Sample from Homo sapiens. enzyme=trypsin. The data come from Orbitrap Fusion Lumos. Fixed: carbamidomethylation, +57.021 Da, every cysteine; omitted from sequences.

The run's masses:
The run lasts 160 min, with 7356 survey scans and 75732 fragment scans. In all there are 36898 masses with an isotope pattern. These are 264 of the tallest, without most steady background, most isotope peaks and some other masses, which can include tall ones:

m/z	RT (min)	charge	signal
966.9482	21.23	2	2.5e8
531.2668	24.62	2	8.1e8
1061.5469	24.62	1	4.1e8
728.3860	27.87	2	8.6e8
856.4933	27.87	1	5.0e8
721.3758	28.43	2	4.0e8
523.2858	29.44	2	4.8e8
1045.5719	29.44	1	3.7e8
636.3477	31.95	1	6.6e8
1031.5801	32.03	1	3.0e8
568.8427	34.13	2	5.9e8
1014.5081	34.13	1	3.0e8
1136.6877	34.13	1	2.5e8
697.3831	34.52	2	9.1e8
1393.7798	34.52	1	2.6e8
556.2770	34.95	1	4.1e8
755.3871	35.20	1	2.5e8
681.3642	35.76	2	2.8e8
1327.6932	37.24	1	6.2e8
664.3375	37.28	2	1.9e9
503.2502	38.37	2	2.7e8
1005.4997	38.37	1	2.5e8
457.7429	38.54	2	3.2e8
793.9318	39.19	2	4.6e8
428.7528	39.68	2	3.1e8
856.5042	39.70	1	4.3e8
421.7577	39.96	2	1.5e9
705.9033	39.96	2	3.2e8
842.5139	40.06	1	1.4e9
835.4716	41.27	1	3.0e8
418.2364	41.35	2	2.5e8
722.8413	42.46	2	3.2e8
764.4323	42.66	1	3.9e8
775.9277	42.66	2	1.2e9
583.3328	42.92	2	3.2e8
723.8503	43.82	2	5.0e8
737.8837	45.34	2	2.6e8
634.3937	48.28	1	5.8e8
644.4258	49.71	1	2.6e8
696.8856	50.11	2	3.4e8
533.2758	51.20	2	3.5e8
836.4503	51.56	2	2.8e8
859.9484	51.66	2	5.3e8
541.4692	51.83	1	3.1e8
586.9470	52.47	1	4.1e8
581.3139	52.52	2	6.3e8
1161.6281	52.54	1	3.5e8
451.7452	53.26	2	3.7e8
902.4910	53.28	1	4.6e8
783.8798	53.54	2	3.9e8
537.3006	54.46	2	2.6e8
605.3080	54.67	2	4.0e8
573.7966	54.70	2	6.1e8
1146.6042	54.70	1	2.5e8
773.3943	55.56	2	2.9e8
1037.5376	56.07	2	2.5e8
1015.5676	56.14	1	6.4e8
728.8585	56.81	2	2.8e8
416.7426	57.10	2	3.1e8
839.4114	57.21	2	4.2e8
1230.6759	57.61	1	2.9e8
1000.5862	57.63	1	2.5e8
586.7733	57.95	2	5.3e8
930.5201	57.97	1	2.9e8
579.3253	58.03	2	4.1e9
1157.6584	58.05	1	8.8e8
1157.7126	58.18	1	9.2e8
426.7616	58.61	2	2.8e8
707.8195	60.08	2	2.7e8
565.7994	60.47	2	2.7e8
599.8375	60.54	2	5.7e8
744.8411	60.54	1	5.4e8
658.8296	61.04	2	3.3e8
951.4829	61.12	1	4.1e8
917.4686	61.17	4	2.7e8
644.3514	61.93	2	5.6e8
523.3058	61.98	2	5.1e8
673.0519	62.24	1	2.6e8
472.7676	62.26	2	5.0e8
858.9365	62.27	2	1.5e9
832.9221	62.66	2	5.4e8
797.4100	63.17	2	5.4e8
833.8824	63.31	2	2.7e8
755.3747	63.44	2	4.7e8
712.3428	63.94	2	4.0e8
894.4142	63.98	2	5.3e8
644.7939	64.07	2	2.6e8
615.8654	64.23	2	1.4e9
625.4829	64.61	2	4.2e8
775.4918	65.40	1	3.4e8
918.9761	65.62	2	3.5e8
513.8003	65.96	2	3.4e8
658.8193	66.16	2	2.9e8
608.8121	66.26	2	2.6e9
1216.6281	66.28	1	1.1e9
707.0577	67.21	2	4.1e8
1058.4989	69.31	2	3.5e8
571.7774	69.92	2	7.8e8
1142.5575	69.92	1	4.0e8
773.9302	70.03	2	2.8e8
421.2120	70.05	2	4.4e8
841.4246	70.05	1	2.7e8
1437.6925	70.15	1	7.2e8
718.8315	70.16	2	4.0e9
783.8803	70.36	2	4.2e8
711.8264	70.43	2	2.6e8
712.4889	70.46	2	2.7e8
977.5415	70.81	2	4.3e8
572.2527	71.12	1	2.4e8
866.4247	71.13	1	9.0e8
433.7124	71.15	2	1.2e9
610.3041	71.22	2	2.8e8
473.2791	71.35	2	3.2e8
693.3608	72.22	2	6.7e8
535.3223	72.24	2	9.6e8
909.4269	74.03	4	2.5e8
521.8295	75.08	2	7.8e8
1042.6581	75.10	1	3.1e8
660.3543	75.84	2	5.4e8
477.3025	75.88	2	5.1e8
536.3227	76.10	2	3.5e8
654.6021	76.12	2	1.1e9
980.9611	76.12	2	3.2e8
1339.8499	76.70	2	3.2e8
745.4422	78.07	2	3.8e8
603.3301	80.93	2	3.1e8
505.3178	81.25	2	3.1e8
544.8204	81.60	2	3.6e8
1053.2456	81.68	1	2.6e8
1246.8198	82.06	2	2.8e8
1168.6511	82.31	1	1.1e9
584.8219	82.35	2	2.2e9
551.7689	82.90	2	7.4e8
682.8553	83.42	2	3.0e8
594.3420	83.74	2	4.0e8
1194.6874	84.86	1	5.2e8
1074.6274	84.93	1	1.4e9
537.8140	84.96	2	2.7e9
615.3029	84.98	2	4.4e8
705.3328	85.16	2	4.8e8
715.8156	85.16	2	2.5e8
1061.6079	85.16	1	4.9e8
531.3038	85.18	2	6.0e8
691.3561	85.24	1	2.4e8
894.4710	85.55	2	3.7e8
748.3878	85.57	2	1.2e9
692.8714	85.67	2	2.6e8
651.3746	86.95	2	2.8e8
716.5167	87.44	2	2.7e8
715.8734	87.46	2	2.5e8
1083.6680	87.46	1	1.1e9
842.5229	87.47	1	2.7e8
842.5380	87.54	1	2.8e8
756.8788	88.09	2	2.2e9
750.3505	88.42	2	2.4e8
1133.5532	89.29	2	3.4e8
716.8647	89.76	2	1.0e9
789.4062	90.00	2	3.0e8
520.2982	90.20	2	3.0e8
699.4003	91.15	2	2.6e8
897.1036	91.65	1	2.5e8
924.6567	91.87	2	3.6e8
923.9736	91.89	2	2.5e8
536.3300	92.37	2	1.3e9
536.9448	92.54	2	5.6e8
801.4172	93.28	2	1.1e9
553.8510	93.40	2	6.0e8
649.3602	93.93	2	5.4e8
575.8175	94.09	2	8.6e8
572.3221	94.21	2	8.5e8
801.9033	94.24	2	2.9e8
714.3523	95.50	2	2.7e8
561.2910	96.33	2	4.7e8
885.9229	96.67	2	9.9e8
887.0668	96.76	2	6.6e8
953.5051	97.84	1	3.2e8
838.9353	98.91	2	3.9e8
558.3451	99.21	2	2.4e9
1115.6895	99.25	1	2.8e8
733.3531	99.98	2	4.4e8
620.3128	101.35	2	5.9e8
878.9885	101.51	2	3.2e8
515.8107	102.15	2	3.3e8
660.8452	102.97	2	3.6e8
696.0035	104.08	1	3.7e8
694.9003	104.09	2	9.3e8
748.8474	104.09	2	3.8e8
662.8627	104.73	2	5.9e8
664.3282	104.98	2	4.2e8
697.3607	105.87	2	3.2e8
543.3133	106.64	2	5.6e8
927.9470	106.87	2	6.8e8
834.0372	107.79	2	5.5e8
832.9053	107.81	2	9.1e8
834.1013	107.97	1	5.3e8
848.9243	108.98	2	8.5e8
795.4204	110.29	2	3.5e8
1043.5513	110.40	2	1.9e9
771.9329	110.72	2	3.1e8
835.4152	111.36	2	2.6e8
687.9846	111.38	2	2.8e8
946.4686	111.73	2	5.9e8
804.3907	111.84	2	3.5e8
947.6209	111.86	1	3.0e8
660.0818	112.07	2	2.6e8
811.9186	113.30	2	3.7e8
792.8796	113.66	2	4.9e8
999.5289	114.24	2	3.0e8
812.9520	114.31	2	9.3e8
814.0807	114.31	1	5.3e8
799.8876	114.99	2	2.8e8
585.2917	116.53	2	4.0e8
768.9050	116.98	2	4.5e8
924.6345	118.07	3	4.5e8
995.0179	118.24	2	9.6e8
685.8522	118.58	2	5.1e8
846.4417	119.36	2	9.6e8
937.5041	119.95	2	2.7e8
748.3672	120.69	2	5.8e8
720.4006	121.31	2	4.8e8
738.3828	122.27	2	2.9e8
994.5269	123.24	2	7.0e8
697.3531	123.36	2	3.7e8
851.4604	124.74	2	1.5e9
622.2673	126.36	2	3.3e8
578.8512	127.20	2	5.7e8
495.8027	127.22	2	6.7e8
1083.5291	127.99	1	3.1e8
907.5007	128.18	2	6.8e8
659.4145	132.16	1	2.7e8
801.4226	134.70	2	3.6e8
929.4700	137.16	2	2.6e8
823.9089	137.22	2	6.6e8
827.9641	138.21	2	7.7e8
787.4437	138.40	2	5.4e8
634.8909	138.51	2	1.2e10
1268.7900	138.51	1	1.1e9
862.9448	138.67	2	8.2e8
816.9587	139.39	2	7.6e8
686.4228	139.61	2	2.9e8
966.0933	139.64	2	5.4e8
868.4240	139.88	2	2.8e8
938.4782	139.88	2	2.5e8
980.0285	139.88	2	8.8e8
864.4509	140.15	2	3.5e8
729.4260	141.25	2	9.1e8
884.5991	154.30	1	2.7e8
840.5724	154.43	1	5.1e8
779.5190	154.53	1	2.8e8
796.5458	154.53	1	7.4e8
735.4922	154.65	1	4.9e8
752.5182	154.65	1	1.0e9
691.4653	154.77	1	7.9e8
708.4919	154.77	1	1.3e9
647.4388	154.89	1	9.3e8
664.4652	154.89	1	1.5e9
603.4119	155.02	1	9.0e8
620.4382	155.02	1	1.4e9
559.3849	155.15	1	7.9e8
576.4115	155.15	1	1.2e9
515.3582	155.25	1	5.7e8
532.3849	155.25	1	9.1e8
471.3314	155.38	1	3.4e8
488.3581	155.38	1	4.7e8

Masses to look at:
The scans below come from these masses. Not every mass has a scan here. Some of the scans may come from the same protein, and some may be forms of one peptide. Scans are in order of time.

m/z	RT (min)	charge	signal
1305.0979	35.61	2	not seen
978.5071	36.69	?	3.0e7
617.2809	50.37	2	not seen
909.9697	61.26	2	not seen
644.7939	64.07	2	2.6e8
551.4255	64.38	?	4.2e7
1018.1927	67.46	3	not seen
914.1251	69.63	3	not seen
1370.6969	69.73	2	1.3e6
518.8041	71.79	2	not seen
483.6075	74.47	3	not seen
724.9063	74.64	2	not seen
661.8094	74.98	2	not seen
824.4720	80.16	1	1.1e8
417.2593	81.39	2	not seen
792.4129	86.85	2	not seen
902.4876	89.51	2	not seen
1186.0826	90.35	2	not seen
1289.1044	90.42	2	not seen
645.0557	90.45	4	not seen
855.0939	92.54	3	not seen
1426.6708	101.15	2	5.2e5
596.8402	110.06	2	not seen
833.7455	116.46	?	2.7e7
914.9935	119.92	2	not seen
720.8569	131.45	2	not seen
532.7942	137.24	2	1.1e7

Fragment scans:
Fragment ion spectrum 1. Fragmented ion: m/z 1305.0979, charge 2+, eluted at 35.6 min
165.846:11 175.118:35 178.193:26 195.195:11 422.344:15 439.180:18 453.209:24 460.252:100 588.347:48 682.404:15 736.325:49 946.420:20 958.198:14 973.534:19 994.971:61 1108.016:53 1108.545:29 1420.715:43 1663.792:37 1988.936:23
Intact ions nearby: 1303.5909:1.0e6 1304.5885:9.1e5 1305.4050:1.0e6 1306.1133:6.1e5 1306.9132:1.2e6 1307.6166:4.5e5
Assignment: GYSSPEPDIQDSSGSEAQSVKPSTR
P(correct): 90%
Source protein: Oxysterol-binding protein-related protein 8 (OSBPL8, Q9BZF1)
Matched peaks:
y1: 175.118
internal-PEPD: 439.180
y4: 460.252
y5: 588.347
b9: 946.420
y9: 973.534
y19^2+: 994.971
y21^2+: 1108.016
y14: 1420.715
y16: 1663.792
y19: 1988.936

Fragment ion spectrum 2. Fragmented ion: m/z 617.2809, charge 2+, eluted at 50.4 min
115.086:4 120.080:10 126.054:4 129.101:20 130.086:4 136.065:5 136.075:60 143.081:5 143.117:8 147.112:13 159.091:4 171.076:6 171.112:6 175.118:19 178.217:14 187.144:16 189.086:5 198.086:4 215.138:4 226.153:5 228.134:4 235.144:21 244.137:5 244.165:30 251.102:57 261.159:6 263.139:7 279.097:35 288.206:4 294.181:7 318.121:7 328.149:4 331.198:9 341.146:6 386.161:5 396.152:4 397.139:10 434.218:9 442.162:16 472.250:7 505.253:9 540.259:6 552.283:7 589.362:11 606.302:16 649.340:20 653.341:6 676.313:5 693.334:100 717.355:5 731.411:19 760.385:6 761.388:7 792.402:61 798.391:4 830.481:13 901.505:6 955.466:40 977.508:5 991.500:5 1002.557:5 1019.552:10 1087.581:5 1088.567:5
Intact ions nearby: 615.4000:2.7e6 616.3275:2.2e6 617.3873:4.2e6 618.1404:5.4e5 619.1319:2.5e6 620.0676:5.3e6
Assignment: DYYVSTAVCR
P(correct): 99%
Source protein: Secreted phosphoprotein 24 (SPP2, Q13103)
Matched peaks:
imm Y: 136.075
internal-AV-CO: 143.117
internal-ST-H2O: 171.076
internal-AV: 171.112
y1: 175.118
internal-ST: 189.086
internal-YV-CO: 235.144
a2: 251.102
internal-YV: 263.139
b2: 279.097
y2-NH3: 318.121
y3: 434.218
b3: 442.162
y4: 505.253
y5: 606.302
y6-NH3: 676.313
y6: 693.334
y7: 792.402
y8: 955.466

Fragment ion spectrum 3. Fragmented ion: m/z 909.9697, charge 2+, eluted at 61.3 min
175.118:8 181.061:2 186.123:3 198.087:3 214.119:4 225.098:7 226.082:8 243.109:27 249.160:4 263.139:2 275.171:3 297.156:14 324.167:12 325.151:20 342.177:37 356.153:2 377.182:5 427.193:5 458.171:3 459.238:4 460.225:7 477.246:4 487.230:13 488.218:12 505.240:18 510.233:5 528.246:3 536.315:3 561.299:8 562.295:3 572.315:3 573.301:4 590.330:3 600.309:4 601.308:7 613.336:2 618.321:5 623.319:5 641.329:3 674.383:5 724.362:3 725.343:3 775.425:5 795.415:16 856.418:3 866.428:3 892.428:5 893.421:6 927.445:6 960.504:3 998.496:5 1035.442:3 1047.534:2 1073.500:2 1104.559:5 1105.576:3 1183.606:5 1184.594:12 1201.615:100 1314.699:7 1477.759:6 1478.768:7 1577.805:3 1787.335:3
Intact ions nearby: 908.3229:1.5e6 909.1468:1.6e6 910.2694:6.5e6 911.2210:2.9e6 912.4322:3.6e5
Assignment: QNVYIPGSNATLTNAAGK
P(correct): 98%
Source protein: Protocadherin gamma-B7 (PCDHGB7, Q9Y5F8) (or a close relative)
Matched peaks:
y2-H2O: 186.123
internal-NV: 214.119
b2-H2O: 225.098
b2-NH3: 226.082
b2: 243.109
internal-VY: 263.139
y3: 275.171
b3-H2O: 324.167
b3-NH3: 325.151
b3: 342.177
internal-PGSN: 356.153
internal-NVY: 377.182
internal-PGSNA: 427.193
a4: 477.246
b4-H2O: 487.230
b4-NH3: 488.218
b4: 505.240
y6: 561.299
a5: 590.330
b5-H2O: 600.309
y13^2+: 601.308
b5: 618.321
y7: 674.383
y8: 775.425
y10: 960.504
y11: 1047.534
y12: 1104.559
y13-H2O: 1183.606
y13-NH3: 1184.594
y13: 1201.615
y14: 1314.699
y15: 1477.759
y15 isotope: 1478.768

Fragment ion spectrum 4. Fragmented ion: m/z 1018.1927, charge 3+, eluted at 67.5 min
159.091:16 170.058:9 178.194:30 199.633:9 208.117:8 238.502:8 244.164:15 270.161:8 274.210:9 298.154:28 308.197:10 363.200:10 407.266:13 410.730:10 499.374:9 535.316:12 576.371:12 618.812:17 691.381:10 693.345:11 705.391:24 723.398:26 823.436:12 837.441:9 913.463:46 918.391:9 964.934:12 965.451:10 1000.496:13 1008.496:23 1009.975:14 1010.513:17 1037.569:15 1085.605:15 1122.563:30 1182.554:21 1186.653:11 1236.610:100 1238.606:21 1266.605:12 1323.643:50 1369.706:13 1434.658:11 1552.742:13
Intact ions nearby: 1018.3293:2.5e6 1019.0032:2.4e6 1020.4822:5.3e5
Assignment: WKPPLVQTSPPPATTQSPESTMDTSLKK
P(correct): 90%
Source protein: Connector enhancer of kinase suppressor of ras 3 (CNKSR3, Q6P9H4) (or a close relative)
Matched peaks:
imm W: 159.091
b2-NH3: 298.154
internal-PPL: 308.197
internal-PPPA: 363.200
internal-PPLV: 407.266
y5: 576.371
y11^2+: 618.812
b13-H2O^2+: 691.381
y26^3+: 913.463
y19^2+: 1008.496
y9: 1010.513
b9: 1037.569
y11: 1236.610
y12: 1323.643
y26^2+: 1369.706
y13-NH3: 1434.658
y14: 1552.742

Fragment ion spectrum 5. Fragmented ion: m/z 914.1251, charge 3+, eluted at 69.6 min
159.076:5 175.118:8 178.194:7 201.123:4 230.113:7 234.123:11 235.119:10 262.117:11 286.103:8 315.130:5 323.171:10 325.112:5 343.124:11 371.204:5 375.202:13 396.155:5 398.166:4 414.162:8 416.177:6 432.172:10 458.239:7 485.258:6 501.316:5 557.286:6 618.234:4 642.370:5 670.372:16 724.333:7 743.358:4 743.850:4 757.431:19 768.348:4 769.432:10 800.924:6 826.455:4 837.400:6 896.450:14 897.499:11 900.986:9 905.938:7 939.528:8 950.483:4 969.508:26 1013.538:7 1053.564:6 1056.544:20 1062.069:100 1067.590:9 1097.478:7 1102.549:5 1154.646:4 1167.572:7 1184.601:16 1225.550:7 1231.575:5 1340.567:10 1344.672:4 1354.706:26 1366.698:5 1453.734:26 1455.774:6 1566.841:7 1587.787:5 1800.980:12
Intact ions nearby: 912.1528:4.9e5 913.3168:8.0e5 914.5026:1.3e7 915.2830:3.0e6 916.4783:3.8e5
Assignment: DSTGAADPPQPHIVGIQSPDQQAALAR
P(correct): 90%
Source protein: Evolutionarily conserved signaling intermediate in Toll pathway, mitochondrial (ECSIT, Q9BQ95)
Matched peaks:
internal-TG: 159.076
y1: 175.118
internal-TGA: 230.113
internal-PH: 235.119
b3-H2O: 286.103
internal-GAAD: 315.130
internal-PPQ: 323.171
b4-H2O: 343.124
b5-H2O: 414.162
b5: 432.172
y9^2+: 485.258
y5: 501.316
b7: 618.234
y7: 757.431
y17^2+: 900.986
y9: 969.508
y19^2+: 1013.538
y20-NH3^2+: 1053.564
y10: 1056.544
y20^2+: 1062.069
y11-NH3: 1167.572
y11: 1184.601
y13: 1354.706
y15: 1566.841
y17: 1800.980
Probable co-eluting peptide: NFILDQCNVYNSGQR (2+), giving b2 262.117, b3 375.202, y6 724.333, y9 1097.478, y11 1340.567

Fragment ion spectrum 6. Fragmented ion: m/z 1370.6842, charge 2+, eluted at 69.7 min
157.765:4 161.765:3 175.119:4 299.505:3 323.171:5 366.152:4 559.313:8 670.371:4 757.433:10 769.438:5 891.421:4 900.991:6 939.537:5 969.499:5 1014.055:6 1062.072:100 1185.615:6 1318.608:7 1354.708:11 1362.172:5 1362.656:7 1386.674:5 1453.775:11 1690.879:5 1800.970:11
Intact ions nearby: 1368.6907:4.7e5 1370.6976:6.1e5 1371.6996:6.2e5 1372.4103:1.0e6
The same neutral mass as scan 5, in a different charge state and at about the same time. The peaks in common include that scan's y1, y7, y13, y17, y17^2+ and y20^2+.
Assignment: DSTGAADPPQPHIVGIQSPDQQAALAR
P(correct): 90%
Source protein: Evolutionarily conserved signaling intermediate in Toll pathway, mitochondrial (ECSIT, Q9BQ95)
Matched peaks:
y1: 175.119
internal-PPQ: 323.171
internal-PPQPHI: 670.371
y7: 757.433
y17^2+: 900.991
y20^2+: 1062.072
y13: 1354.708
precursor-NH3^2+: 1362.172
b14: 1386.674
y14: 1453.775
y17: 1800.970

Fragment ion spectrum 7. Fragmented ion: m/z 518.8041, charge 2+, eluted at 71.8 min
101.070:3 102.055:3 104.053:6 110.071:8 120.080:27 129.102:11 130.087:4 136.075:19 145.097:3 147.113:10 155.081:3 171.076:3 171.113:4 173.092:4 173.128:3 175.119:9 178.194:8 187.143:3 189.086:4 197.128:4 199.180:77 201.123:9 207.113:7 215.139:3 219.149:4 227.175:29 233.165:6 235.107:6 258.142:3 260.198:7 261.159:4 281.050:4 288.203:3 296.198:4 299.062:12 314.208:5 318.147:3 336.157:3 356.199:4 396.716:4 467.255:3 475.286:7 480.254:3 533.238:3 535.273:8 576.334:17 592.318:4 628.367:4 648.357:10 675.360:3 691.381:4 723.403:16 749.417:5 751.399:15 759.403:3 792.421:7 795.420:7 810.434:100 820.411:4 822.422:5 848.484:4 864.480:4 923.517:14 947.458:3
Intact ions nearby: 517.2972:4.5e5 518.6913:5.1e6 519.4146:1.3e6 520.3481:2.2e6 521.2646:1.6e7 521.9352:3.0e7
Assignment: LLSFTSQLK
P(correct): 99%
Source protein: Solute carrier family 12 member 7 (SLC12A7, Q9Y666)
Matched peaks:
imm Q: 101.070
imm F: 120.080
y1-H2O: 129.102
y1-NH3: 130.087
y1: 147.113
internal-TS-H2O: 171.076
internal-LS-CO: 173.128
internal-TS: 189.086
a2: 199.180
internal-LS: 201.123
internal-SF-CO: 207.113
b2: 227.175
internal-SF: 235.107
y2: 260.198
b3-H2O: 296.198
b3: 314.208
internal-SFT-H2O: 318.147
internal-SFT: 336.157
y7-H2O^2+: 396.716
y4: 475.286
y5: 576.334
y6: 723.403
b7-H2O: 759.403
y7-H2O: 792.421
y7: 810.434
y8: 923.517

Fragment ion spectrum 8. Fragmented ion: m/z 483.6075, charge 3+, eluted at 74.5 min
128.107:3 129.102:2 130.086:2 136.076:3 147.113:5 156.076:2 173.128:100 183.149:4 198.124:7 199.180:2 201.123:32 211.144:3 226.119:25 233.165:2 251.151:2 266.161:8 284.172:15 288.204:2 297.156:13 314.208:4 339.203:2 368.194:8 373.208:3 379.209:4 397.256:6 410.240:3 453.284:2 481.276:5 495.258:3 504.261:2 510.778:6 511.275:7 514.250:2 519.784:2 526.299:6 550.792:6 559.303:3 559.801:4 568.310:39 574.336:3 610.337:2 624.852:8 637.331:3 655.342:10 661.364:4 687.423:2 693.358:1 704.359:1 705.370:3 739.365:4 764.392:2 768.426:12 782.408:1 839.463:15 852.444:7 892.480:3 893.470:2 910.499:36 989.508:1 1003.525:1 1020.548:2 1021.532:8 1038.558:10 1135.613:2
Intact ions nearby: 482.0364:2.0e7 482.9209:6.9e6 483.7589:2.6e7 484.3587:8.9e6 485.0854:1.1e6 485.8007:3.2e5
Assignment: SILPQAALEEIHK
P(correct): 99%
Source protein: Short-chain dehydrogenase/reductase 3 (DHRS3, O75911)
Matched peaks:
y1-H2O: 129.102
y1-NH3: 130.086
y1: 147.113
a2: 173.128
internal-LP-CO: 183.149
internal-PQ-CO: 198.124
b2: 201.123
internal-LP: 211.144
internal-PQ: 226.119
internal-IH: 251.151
y2-H2O: 266.161
y2: 284.172
internal-PQA: 297.156
b3: 314.208
internal-LPQ: 339.203
internal-PQAA: 368.194
y10^3+: 379.209
y3: 397.256
internal-LPQA: 410.240
internal-PQAAL: 481.276
y9-H2O^2+: 510.778
y9-NH3^2+: 511.275
y9^2+: 519.784
y4: 526.299
y10-H2O^2+: 559.303
y10-NH3^2+: 559.801
y10^2+: 568.310
y11^2+: 624.852
y5-H2O: 637.331
y5: 655.342
y6: 768.426
y7: 839.463
y8-NH3: 893.470
y8: 910.499
y9-H2O: 1020.548
y9-NH3: 1021.532
y9: 1038.558
y10: 1135.613

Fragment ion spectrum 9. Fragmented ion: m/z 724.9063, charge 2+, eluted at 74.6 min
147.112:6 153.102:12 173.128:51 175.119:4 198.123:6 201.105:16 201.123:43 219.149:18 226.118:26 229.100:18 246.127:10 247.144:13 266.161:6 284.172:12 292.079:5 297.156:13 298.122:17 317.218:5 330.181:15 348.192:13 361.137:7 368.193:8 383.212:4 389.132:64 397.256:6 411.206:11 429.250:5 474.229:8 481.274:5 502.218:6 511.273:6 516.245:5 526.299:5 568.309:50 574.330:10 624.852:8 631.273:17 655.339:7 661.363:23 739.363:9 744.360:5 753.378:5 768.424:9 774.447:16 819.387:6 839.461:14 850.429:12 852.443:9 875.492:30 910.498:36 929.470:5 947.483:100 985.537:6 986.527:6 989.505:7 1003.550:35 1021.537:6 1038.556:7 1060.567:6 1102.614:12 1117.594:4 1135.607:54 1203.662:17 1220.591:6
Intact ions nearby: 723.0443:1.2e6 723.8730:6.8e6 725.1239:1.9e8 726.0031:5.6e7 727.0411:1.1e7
The same neutral mass as scan 8, in a different charge state and at about the same time. Recurring here: scan 8's y5, y6, y7, y8, y9, y10, y10^2+ and y11^2+.
Assignment: SILPQAALEEIHK
P(correct): 99%
Source protein: Short-chain dehydrogenase/reductase 3 (DHRS3, O75911)
Matched peaks:
y1: 147.112
a2: 173.128
b2: 201.123
y2-H2O: 266.161
y2: 284.172
internal-PQA: 297.156
internal-PQAA: 368.193
y3: 397.256
internal-PQAAL: 481.274
y9-NH3^2+: 511.273
y4: 526.299
y10^2+: 568.309
y11^2+: 624.852
y5: 655.339
y6: 768.424
y7: 839.461
y8: 910.498
y9-NH3: 1021.537
y9: 1038.556
y10-H2O: 1117.594
y10: 1135.607
Probable co-eluting peptide: FVTVQTISGTGALR (2+), giving y1 175.119, b2 247.144, b3 348.192, y6 574.330, y7 661.363, y8 774.447, y9 875.492, y10 1003.550, y11 1102.614, y12 1203.662

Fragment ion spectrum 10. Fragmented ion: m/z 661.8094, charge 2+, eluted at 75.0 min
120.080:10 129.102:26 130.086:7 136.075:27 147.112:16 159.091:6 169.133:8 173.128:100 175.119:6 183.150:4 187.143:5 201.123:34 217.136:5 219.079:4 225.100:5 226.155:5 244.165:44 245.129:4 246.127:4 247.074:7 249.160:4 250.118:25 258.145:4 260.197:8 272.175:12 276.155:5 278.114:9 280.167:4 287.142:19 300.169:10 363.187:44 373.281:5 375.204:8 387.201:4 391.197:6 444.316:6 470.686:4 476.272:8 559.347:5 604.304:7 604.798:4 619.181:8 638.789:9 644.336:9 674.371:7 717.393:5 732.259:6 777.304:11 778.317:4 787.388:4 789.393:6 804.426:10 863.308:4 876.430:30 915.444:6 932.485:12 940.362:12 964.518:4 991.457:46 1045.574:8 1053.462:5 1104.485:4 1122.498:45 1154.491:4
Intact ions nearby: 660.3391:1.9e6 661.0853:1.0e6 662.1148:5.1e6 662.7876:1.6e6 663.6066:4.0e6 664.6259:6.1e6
Assignment: SLMDSDDDALLK
P(correct): 99%
Source protein: Short-chain dehydrogenase/reductase 3 (DHRS3, O75911)
Matched peaks:
y1-H2O: 129.102
y1-NH3: 130.086
y1: 147.112
a2: 173.128
b2: 201.123
internal-MD-CO: 219.079
internal-MD: 247.074
y2: 260.197
y3: 373.281
y4: 444.316
y5: 559.347
y6: 674.371
y7: 789.393
y8: 876.430
y9: 991.457
y10-H2O: 1104.485
y10: 1122.498

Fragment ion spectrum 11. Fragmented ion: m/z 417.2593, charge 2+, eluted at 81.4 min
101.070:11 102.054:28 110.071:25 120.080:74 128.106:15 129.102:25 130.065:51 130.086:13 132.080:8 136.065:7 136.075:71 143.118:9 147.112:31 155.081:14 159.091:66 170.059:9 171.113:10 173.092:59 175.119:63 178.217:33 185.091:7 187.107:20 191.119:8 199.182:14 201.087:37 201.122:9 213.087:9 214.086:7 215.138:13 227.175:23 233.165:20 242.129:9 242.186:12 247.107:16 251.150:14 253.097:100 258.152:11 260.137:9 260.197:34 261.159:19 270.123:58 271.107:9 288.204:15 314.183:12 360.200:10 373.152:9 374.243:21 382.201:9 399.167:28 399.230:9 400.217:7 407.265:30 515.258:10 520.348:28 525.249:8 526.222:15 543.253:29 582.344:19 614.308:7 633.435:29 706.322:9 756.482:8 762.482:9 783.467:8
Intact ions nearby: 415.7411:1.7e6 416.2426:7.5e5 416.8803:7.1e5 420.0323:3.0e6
Assignment: AEILFLK
P(correct): 99%
Source protein: Rab GTPase-binding effector protein 1 (RABEP1, Q15276)
Matched peaks:
imm E: 102.054
imm F: 120.080
y1-H2O: 129.102
y1-NH3: 130.086
y1: 147.112
a2: 173.092
b2: 201.087
y2-H2O: 242.186
y2: 260.197
internal-ILF: 374.243
y3: 407.265
y4: 520.348
y5: 633.435
y6: 762.482

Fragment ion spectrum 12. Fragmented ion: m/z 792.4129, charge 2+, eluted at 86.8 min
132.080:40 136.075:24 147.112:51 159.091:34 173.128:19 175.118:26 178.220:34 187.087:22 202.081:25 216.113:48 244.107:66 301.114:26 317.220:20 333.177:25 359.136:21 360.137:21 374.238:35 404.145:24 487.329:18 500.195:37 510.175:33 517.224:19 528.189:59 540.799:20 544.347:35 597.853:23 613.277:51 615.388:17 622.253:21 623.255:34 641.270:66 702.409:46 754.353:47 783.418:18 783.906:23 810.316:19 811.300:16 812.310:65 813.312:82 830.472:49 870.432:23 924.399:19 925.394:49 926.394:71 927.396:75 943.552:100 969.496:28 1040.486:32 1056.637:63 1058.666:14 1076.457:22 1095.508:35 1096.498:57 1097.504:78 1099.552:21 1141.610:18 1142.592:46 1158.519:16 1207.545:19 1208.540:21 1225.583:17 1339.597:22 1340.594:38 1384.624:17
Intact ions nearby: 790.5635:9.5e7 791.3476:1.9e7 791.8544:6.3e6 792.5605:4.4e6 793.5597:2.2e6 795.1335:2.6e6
Assignment: DGMSHLIQSAGLGGLK
P(correct): 99%
Source protein: Solute carrier family 12 member 7 (SLC12A7, Q9Y666)
Matched peaks:
y1: 147.112
y3: 317.220
y4: 374.238
y5: 487.329
a5: 500.195
b5-H2O: 510.175
b5: 528.189
y6: 544.347
a6: 613.277
y7: 615.388
b6-H2O: 623.255
b6: 641.270
y8: 702.409
b7: 754.353
precursor-H2O^2+: 783.418
precursor-NH3^2+: 783.906
y9: 830.472
y10: 943.552
b10: 1040.486
y11: 1056.637
b11: 1097.504

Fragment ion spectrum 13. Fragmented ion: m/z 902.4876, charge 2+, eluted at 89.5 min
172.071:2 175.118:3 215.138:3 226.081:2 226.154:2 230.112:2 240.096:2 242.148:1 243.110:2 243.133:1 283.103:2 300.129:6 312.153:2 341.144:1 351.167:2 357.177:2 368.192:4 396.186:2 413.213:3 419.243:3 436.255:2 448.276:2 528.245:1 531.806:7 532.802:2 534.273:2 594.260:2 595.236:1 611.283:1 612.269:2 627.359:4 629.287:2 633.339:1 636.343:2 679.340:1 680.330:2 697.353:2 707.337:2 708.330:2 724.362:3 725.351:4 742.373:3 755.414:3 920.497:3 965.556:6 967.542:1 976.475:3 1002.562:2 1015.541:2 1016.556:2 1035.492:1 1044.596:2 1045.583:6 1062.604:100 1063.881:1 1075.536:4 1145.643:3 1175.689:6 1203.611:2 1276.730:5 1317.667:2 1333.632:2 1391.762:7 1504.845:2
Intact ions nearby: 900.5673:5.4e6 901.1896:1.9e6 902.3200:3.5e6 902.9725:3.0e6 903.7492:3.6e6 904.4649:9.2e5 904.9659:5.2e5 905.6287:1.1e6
Assignment: GNQLDTLPPLQGPGQLR
P(correct): 99%
Source protein: Chondroadherin-like protein (CHADL, Q6NUI6)
Matched peaks:
b2: 172.071
y1: 175.118
internal-TL: 215.138
internal-QL: 242.148
internal-NQ: 243.110
b3-NH3: 283.103
b3: 300.129
internal-QLD: 357.177
b4-NH3: 396.186
b4: 413.213
internal-PPLQ: 436.255
b5: 528.245
y10^2+: 531.806
b6-H2O: 611.283
y6: 627.359
b6: 629.287
b7-H2O: 724.362
b7-NH3: 725.351
b7: 742.373
y7: 755.414
y9: 965.556
y10-NH3: 1045.583
y10: 1062.604
y11: 1175.689
y12: 1276.730
y13: 1391.762
y14: 1504.845

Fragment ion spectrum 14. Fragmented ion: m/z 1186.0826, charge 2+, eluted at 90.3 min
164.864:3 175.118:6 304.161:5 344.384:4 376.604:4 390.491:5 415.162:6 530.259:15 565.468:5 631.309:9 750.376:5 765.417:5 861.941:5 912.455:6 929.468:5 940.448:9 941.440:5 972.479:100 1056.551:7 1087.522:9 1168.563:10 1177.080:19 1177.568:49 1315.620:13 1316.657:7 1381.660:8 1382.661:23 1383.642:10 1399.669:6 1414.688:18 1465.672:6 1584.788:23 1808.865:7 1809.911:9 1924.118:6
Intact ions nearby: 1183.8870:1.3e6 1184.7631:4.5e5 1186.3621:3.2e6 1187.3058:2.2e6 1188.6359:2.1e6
Assignment: QYGTISHGIVEVDPMLTPEER
P(correct): 99%
Source protein: Amyloid beta precursor like protein 2 (APLP2, Q06481)
Matched peaks:
y1: 175.118
y2: 304.161
y4: 530.259
y5: 631.309
b16-H2O^2+: 861.941
b17-H2O^2+: 912.455
b9-NH3: 940.448
y8: 972.479
b10: 1056.551
y9: 1087.522
b11-NH3: 1168.563
precursor-H2O^2+: 1177.080
precursor-NH3^2+: 1177.568
y11: 1315.620
b13-H2O: 1381.660
b13-NH3: 1382.661
b13: 1399.669
y12: 1414.688
y14: 1584.788
y16: 1808.865

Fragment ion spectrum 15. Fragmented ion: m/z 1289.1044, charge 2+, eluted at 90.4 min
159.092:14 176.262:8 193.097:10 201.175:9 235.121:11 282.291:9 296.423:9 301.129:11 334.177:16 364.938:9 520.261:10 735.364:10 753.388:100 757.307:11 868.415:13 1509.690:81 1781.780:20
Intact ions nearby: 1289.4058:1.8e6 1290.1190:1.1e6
Assignment: GYIWNYGTLPQTWEDPHEKDK
P(correct): 90%
Source protein: Inorganic pyrophosphatase 2, mitochondrial (PPA2, Q9H2U2)
Matched peaks:
imm W: 159.092
a2: 193.097
internal-PH: 235.121
internal-WN: 301.129
b3: 334.177
b4: 520.261
y6: 753.388
y7: 868.415
y12: 1509.690

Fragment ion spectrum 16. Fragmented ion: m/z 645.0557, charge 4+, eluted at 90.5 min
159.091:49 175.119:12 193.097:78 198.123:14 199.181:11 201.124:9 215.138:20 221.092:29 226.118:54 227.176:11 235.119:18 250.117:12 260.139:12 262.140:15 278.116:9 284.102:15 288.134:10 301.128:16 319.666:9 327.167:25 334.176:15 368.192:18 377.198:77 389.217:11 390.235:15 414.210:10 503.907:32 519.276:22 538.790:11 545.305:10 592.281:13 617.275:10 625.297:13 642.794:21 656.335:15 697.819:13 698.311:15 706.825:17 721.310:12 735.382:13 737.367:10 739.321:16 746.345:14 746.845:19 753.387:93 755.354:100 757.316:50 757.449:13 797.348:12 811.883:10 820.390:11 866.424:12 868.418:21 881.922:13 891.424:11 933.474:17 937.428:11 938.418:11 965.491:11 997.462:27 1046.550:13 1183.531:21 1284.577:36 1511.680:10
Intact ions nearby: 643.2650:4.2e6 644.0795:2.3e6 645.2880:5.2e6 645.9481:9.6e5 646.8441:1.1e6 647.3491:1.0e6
The same neutral mass as scan 15, at another charge and at about the same time. The peaks in common include that scan's b3, y6 and y7.
Assignment: GYIWNYGTLPQTWEDPHEKDK
P(correct): 99%
Source protein: Inorganic pyrophosphatase 2, mitochondrial (PPA2, Q9H2U2)
Matched peaks:
imm W: 159.091
a2: 193.097
internal-PQ-CO: 198.123
internal-TL: 215.138
b2: 221.092
internal-PQ: 226.118
internal-PH: 235.119
y4^2+: 260.139
y2: 262.140
internal-TW: 288.134
internal-WN: 301.128
y5-H2O^2+: 319.666
internal-PQT: 327.167
b3: 334.176
y6-H2O^2+: 368.192
y6^2+: 377.198
y3: 390.235
internal-IWN: 414.210
y12^3+: 503.907
y4: 519.276
y9^2+: 592.281
b5-NH3: 617.275
y10^2+: 642.794
y5: 656.335
y11-H2O^2+: 697.819
y11-NH3^2+: 698.311
y11^2+: 706.825
y6-H2O: 735.382
y12-H2O^2+: 746.345
y12-NH3^2+: 746.845
y6: 753.387
y12^2+: 755.354
internal-PQTWED: 757.316
b6: 797.348
y13^2+: 811.883
y7: 868.418
y15-H2O^2+: 881.922
b8-H2O: 937.428
b8-NH3: 938.418
y8: 997.462
y9: 1183.531
y10: 1284.577

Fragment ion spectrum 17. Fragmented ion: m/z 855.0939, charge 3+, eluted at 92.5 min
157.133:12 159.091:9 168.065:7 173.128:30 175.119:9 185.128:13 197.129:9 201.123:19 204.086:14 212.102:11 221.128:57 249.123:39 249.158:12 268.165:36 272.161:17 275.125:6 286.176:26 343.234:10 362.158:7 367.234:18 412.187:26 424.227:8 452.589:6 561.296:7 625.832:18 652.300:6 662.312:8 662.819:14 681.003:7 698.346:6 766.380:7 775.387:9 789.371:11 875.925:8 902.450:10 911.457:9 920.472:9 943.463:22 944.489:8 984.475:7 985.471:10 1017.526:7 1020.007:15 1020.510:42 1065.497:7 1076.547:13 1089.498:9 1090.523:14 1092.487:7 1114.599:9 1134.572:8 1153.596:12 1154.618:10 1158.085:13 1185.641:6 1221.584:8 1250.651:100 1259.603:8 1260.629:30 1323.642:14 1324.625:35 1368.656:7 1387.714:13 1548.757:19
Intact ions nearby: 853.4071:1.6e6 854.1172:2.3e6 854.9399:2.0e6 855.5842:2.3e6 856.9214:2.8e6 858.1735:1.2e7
Assignment: TFYIAEQVSHHPPISAFYVSNR
P(correct): 90%
Source protein: Oxysterol-binding protein-related protein 8 (OSBPL8, Q9BZF1)
Matched peaks:
y1: 175.119
a2: 221.128
b2: 249.123
internal-ISA: 272.161
internal-SHH: 362.158
b3: 412.187
y11^2+: 625.832
y16-NH3^2+: 911.457
y8: 943.463
y18^2+: 1020.007
y19^2+: 1076.547
y10: 1153.596
y20^2+: 1158.085
y11: 1250.651
y12: 1387.714

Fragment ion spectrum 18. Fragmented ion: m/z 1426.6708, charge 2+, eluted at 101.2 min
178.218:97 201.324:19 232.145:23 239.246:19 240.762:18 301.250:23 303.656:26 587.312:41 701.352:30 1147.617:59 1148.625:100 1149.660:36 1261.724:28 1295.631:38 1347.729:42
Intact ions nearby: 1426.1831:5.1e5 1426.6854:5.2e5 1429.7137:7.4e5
Assignment: FDSASSSYYLDMHSLPHVINPVESR at M+1
P(correct): 60%
Source protein: GPI-anchor transamidase component PIGS (PIGS, Q96S52), if the peptide is right
Matched peaks:
y5: 587.312
y6: 701.352
y10: 1147.617
y10 isotope: 1148.625
y12: 1347.729

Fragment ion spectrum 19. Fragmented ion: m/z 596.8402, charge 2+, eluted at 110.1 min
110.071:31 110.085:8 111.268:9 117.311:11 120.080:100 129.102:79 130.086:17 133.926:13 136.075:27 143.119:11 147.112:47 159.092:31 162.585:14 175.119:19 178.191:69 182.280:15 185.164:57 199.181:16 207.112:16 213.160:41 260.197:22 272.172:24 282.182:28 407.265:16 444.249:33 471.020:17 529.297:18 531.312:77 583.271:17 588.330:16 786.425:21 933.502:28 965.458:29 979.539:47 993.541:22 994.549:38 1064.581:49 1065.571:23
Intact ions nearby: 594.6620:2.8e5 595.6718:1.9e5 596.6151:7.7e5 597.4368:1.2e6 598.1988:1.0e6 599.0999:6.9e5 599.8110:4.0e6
Assignment: KADGLLGMFLK
P(correct): 99%
Source protein: ER membrane protein complex subunit 1 (EMC1, Q8N766)
Matched peaks:
imm F: 120.080
y1-H2O: 129.102
y1-NH3: 130.086
y1: 147.112
y2: 260.197
y3: 407.265
precursor-NH3^2+: 588.330
b8: 786.425
b9: 933.502
y9: 993.541
y10: 1064.581

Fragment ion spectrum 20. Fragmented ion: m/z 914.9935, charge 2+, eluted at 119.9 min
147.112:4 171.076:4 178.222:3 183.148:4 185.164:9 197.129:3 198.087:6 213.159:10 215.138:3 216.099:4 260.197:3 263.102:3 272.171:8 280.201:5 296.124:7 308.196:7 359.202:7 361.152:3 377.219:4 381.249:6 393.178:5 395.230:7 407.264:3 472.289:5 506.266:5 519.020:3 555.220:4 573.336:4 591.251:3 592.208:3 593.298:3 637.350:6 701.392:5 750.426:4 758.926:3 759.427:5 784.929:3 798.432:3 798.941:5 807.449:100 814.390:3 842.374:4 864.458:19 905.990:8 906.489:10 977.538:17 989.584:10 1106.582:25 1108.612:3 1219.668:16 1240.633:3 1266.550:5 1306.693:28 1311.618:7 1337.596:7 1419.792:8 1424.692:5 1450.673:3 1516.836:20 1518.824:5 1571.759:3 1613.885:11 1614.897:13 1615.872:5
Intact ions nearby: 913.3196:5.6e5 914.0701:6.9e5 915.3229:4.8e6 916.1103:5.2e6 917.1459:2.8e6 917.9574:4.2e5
Assignment: QSPPLSLEIYQTLSPR
P(correct): 99%
Source protein: Stromal interaction molecule 2 (STIM2, Q9P246)
Matched peaks:
internal-TL-H2O: 197.129
b2-H2O: 198.087
internal-TL: 215.138
b2: 216.099
y2: 272.171
b3-NH3: 296.124
internal-PPL: 308.196
y3: 359.202
b4-NH3: 393.178
internal-SPPL: 395.230
y4: 472.289
b5-NH3: 506.266
y5: 573.336
b6-NH3: 593.298
y6: 701.392
y13^2+: 758.926
y13^2+ isotope: 759.427
y14-H2O^2+: 798.432
y14-NH3^2+: 798.941
y14^2+: 807.449
y7: 864.458
precursor-H2O^2+: 905.990
precursor-NH3^2+: 906.489
y8: 977.538
y9: 1106.582
y10: 1219.668
y11: 1306.693
y12: 1419.792
y13: 1516.836
y14: 1613.885
y14 isotope: 1614.897
Probable co-eluting peptide: FDLSQNHPLGMAIFLK (2+), giving y1 147.112, y2 260.197, b2 263.102, y3 407.264, b7 842.374, y9 989.584, b12 1311.618, b13 1424.692, b14 1571.759

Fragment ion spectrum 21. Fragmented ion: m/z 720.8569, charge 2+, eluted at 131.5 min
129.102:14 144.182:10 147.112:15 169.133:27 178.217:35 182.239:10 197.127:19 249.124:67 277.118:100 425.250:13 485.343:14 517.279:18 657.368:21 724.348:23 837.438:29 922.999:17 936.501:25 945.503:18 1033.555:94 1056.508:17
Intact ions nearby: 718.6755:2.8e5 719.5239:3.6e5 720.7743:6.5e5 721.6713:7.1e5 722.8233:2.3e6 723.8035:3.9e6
Assignment: FEMPVLDSFVEK
P(correct): 99%
Source protein: Ras association domain-containing protein 4 (RASSF4, Q9H2L5)
Matched peaks:
y1-H2O: 129.102
y1: 147.112
internal-PV-CO: 169.133
internal-PV: 197.127
a2: 249.124
b2: 277.118
y9^2+: 517.279
y6: 724.348
y7: 837.438
y8: 936.501
y9: 1033.555

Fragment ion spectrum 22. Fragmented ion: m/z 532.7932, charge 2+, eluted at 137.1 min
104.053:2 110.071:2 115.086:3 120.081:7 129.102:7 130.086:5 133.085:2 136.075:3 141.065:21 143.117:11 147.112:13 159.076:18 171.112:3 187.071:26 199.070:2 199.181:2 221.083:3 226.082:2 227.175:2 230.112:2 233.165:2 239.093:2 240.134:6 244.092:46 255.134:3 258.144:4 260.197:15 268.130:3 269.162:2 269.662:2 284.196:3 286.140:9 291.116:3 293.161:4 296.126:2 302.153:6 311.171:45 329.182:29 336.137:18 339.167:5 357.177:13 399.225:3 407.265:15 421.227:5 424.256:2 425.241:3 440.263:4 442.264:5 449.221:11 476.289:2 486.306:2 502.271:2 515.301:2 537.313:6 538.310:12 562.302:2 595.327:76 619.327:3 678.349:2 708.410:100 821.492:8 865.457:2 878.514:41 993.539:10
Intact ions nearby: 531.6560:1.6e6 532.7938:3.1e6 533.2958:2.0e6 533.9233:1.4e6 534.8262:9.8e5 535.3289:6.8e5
Compared with scan 19, the neutral mass is about 128.09 Da lighter. Recurring here: that scan's y1, y2, y3 and y9.
Assignment: ADGLLGMFLK
P(correct): 99%
Source protein: ER membrane protein complex subunit 1 (EMC1, Q8N766)
Matched peaks:
imm M: 104.053
imm F: 120.081
y1-H2O: 129.102
y1-NH3: 130.086
internal-GL-CO: 143.117
y1: 147.112
a2: 159.076
internal-GL: 171.112
b2: 187.071
internal-LL-CO: 199.181
b3-H2O: 226.082
internal-LL: 227.175
b3: 244.092
y2: 260.197
internal-GLL: 284.196
internal-DGL: 286.140
internal-LGM: 302.153
a4: 329.182
internal-GMF: 336.137
b4-H2O: 339.167
b4: 357.177
internal-DGLL: 399.225
y3: 407.265
internal-LGMF: 449.221
y4: 538.310
y5: 595.327
y6: 708.410
y7: 821.492
y8: 878.514
y9: 993.539

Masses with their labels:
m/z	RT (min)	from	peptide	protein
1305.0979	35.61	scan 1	GYSSPEPDIQDSSGSEAQSVKPSTR	OSBPL8
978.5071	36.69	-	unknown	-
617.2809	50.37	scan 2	DYYVSTAVCR	SPP2
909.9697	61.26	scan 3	QNVYIPGSNATLTNAAGK	PCDHGB7 (or a close relative)
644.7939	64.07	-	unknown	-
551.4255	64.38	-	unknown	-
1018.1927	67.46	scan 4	WKPPLVQTSPPPATTQSPESTMDTSLKK	CNKSR3 (or a close relative)
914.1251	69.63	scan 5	DSTGAADPPQPHIVGIQSPDQQAALAR	ECSIT
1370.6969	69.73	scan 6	DSTGAADPPQPHIVGIQSPDQQAALAR	ECSIT
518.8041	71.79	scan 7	LLSFTSQLK	SLC12A7
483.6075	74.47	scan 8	SILPQAALEEIHK	DHRS3
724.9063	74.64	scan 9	SILPQAALEEIHK	DHRS3
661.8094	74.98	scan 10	SLMDSDDDALLK	DHRS3
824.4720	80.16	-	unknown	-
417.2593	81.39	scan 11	AEILFLK	RABEP1
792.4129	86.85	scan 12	DGMSHLIQSAGLGGLK	SLC12A7
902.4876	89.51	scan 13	GNQLDTLPPLQGPGQLR	CHADL
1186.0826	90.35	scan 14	QYGTISHGIVEVDPMLTPEER	APLP2
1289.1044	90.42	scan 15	GYIWNYGTLPQTWEDPHEKDK	PPA2
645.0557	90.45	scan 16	GYIWNYGTLPQTWEDPHEKDK	PPA2
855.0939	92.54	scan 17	TFYIAEQVSHHPPISAFYVSNR	OSBPL8
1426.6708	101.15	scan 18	FDSASSSYYLDMHSLPHVINPVESR at M+1 (uncertain)	PIGS, if the peptide is right
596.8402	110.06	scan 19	KADGLLGMFLK	EMC1
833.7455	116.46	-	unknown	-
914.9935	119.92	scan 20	QSPPLSLEIYQTLSPR	STIM2
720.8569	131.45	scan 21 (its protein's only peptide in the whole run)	FEMPVLDSFVEK	RASSF4 (rests on one peptide)
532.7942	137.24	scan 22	ADGLLGMFLK	EMC1

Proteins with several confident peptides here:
- Scans 1 and 17: 2 peptides of Oxysterol-binding protein-related protein 8 (OSBPL8, Q9BZF1). These scans cover residues 505-526 and 796-820 of its 889 residues.
- Scans 7 and 12: 2 peptides of Solute carrier family 12 member 7 (SLC12A7, Q9Y666). These scans cover residues 711-719 and 772-787 of its 1083 residues.
- Scans 8, 9 and 10: 2 peptides of Short-chain dehydrogenase/reductase 3 (DHRS3, O75911). These scans cover residues 131-142 and 275-287 of its 302 residues.
- Scans 19 and 22: 2 peptides of ER membrane protein complex subunit 1 (EMC1, Q8N766). These scans cover residues 476-486 of its 993 residues.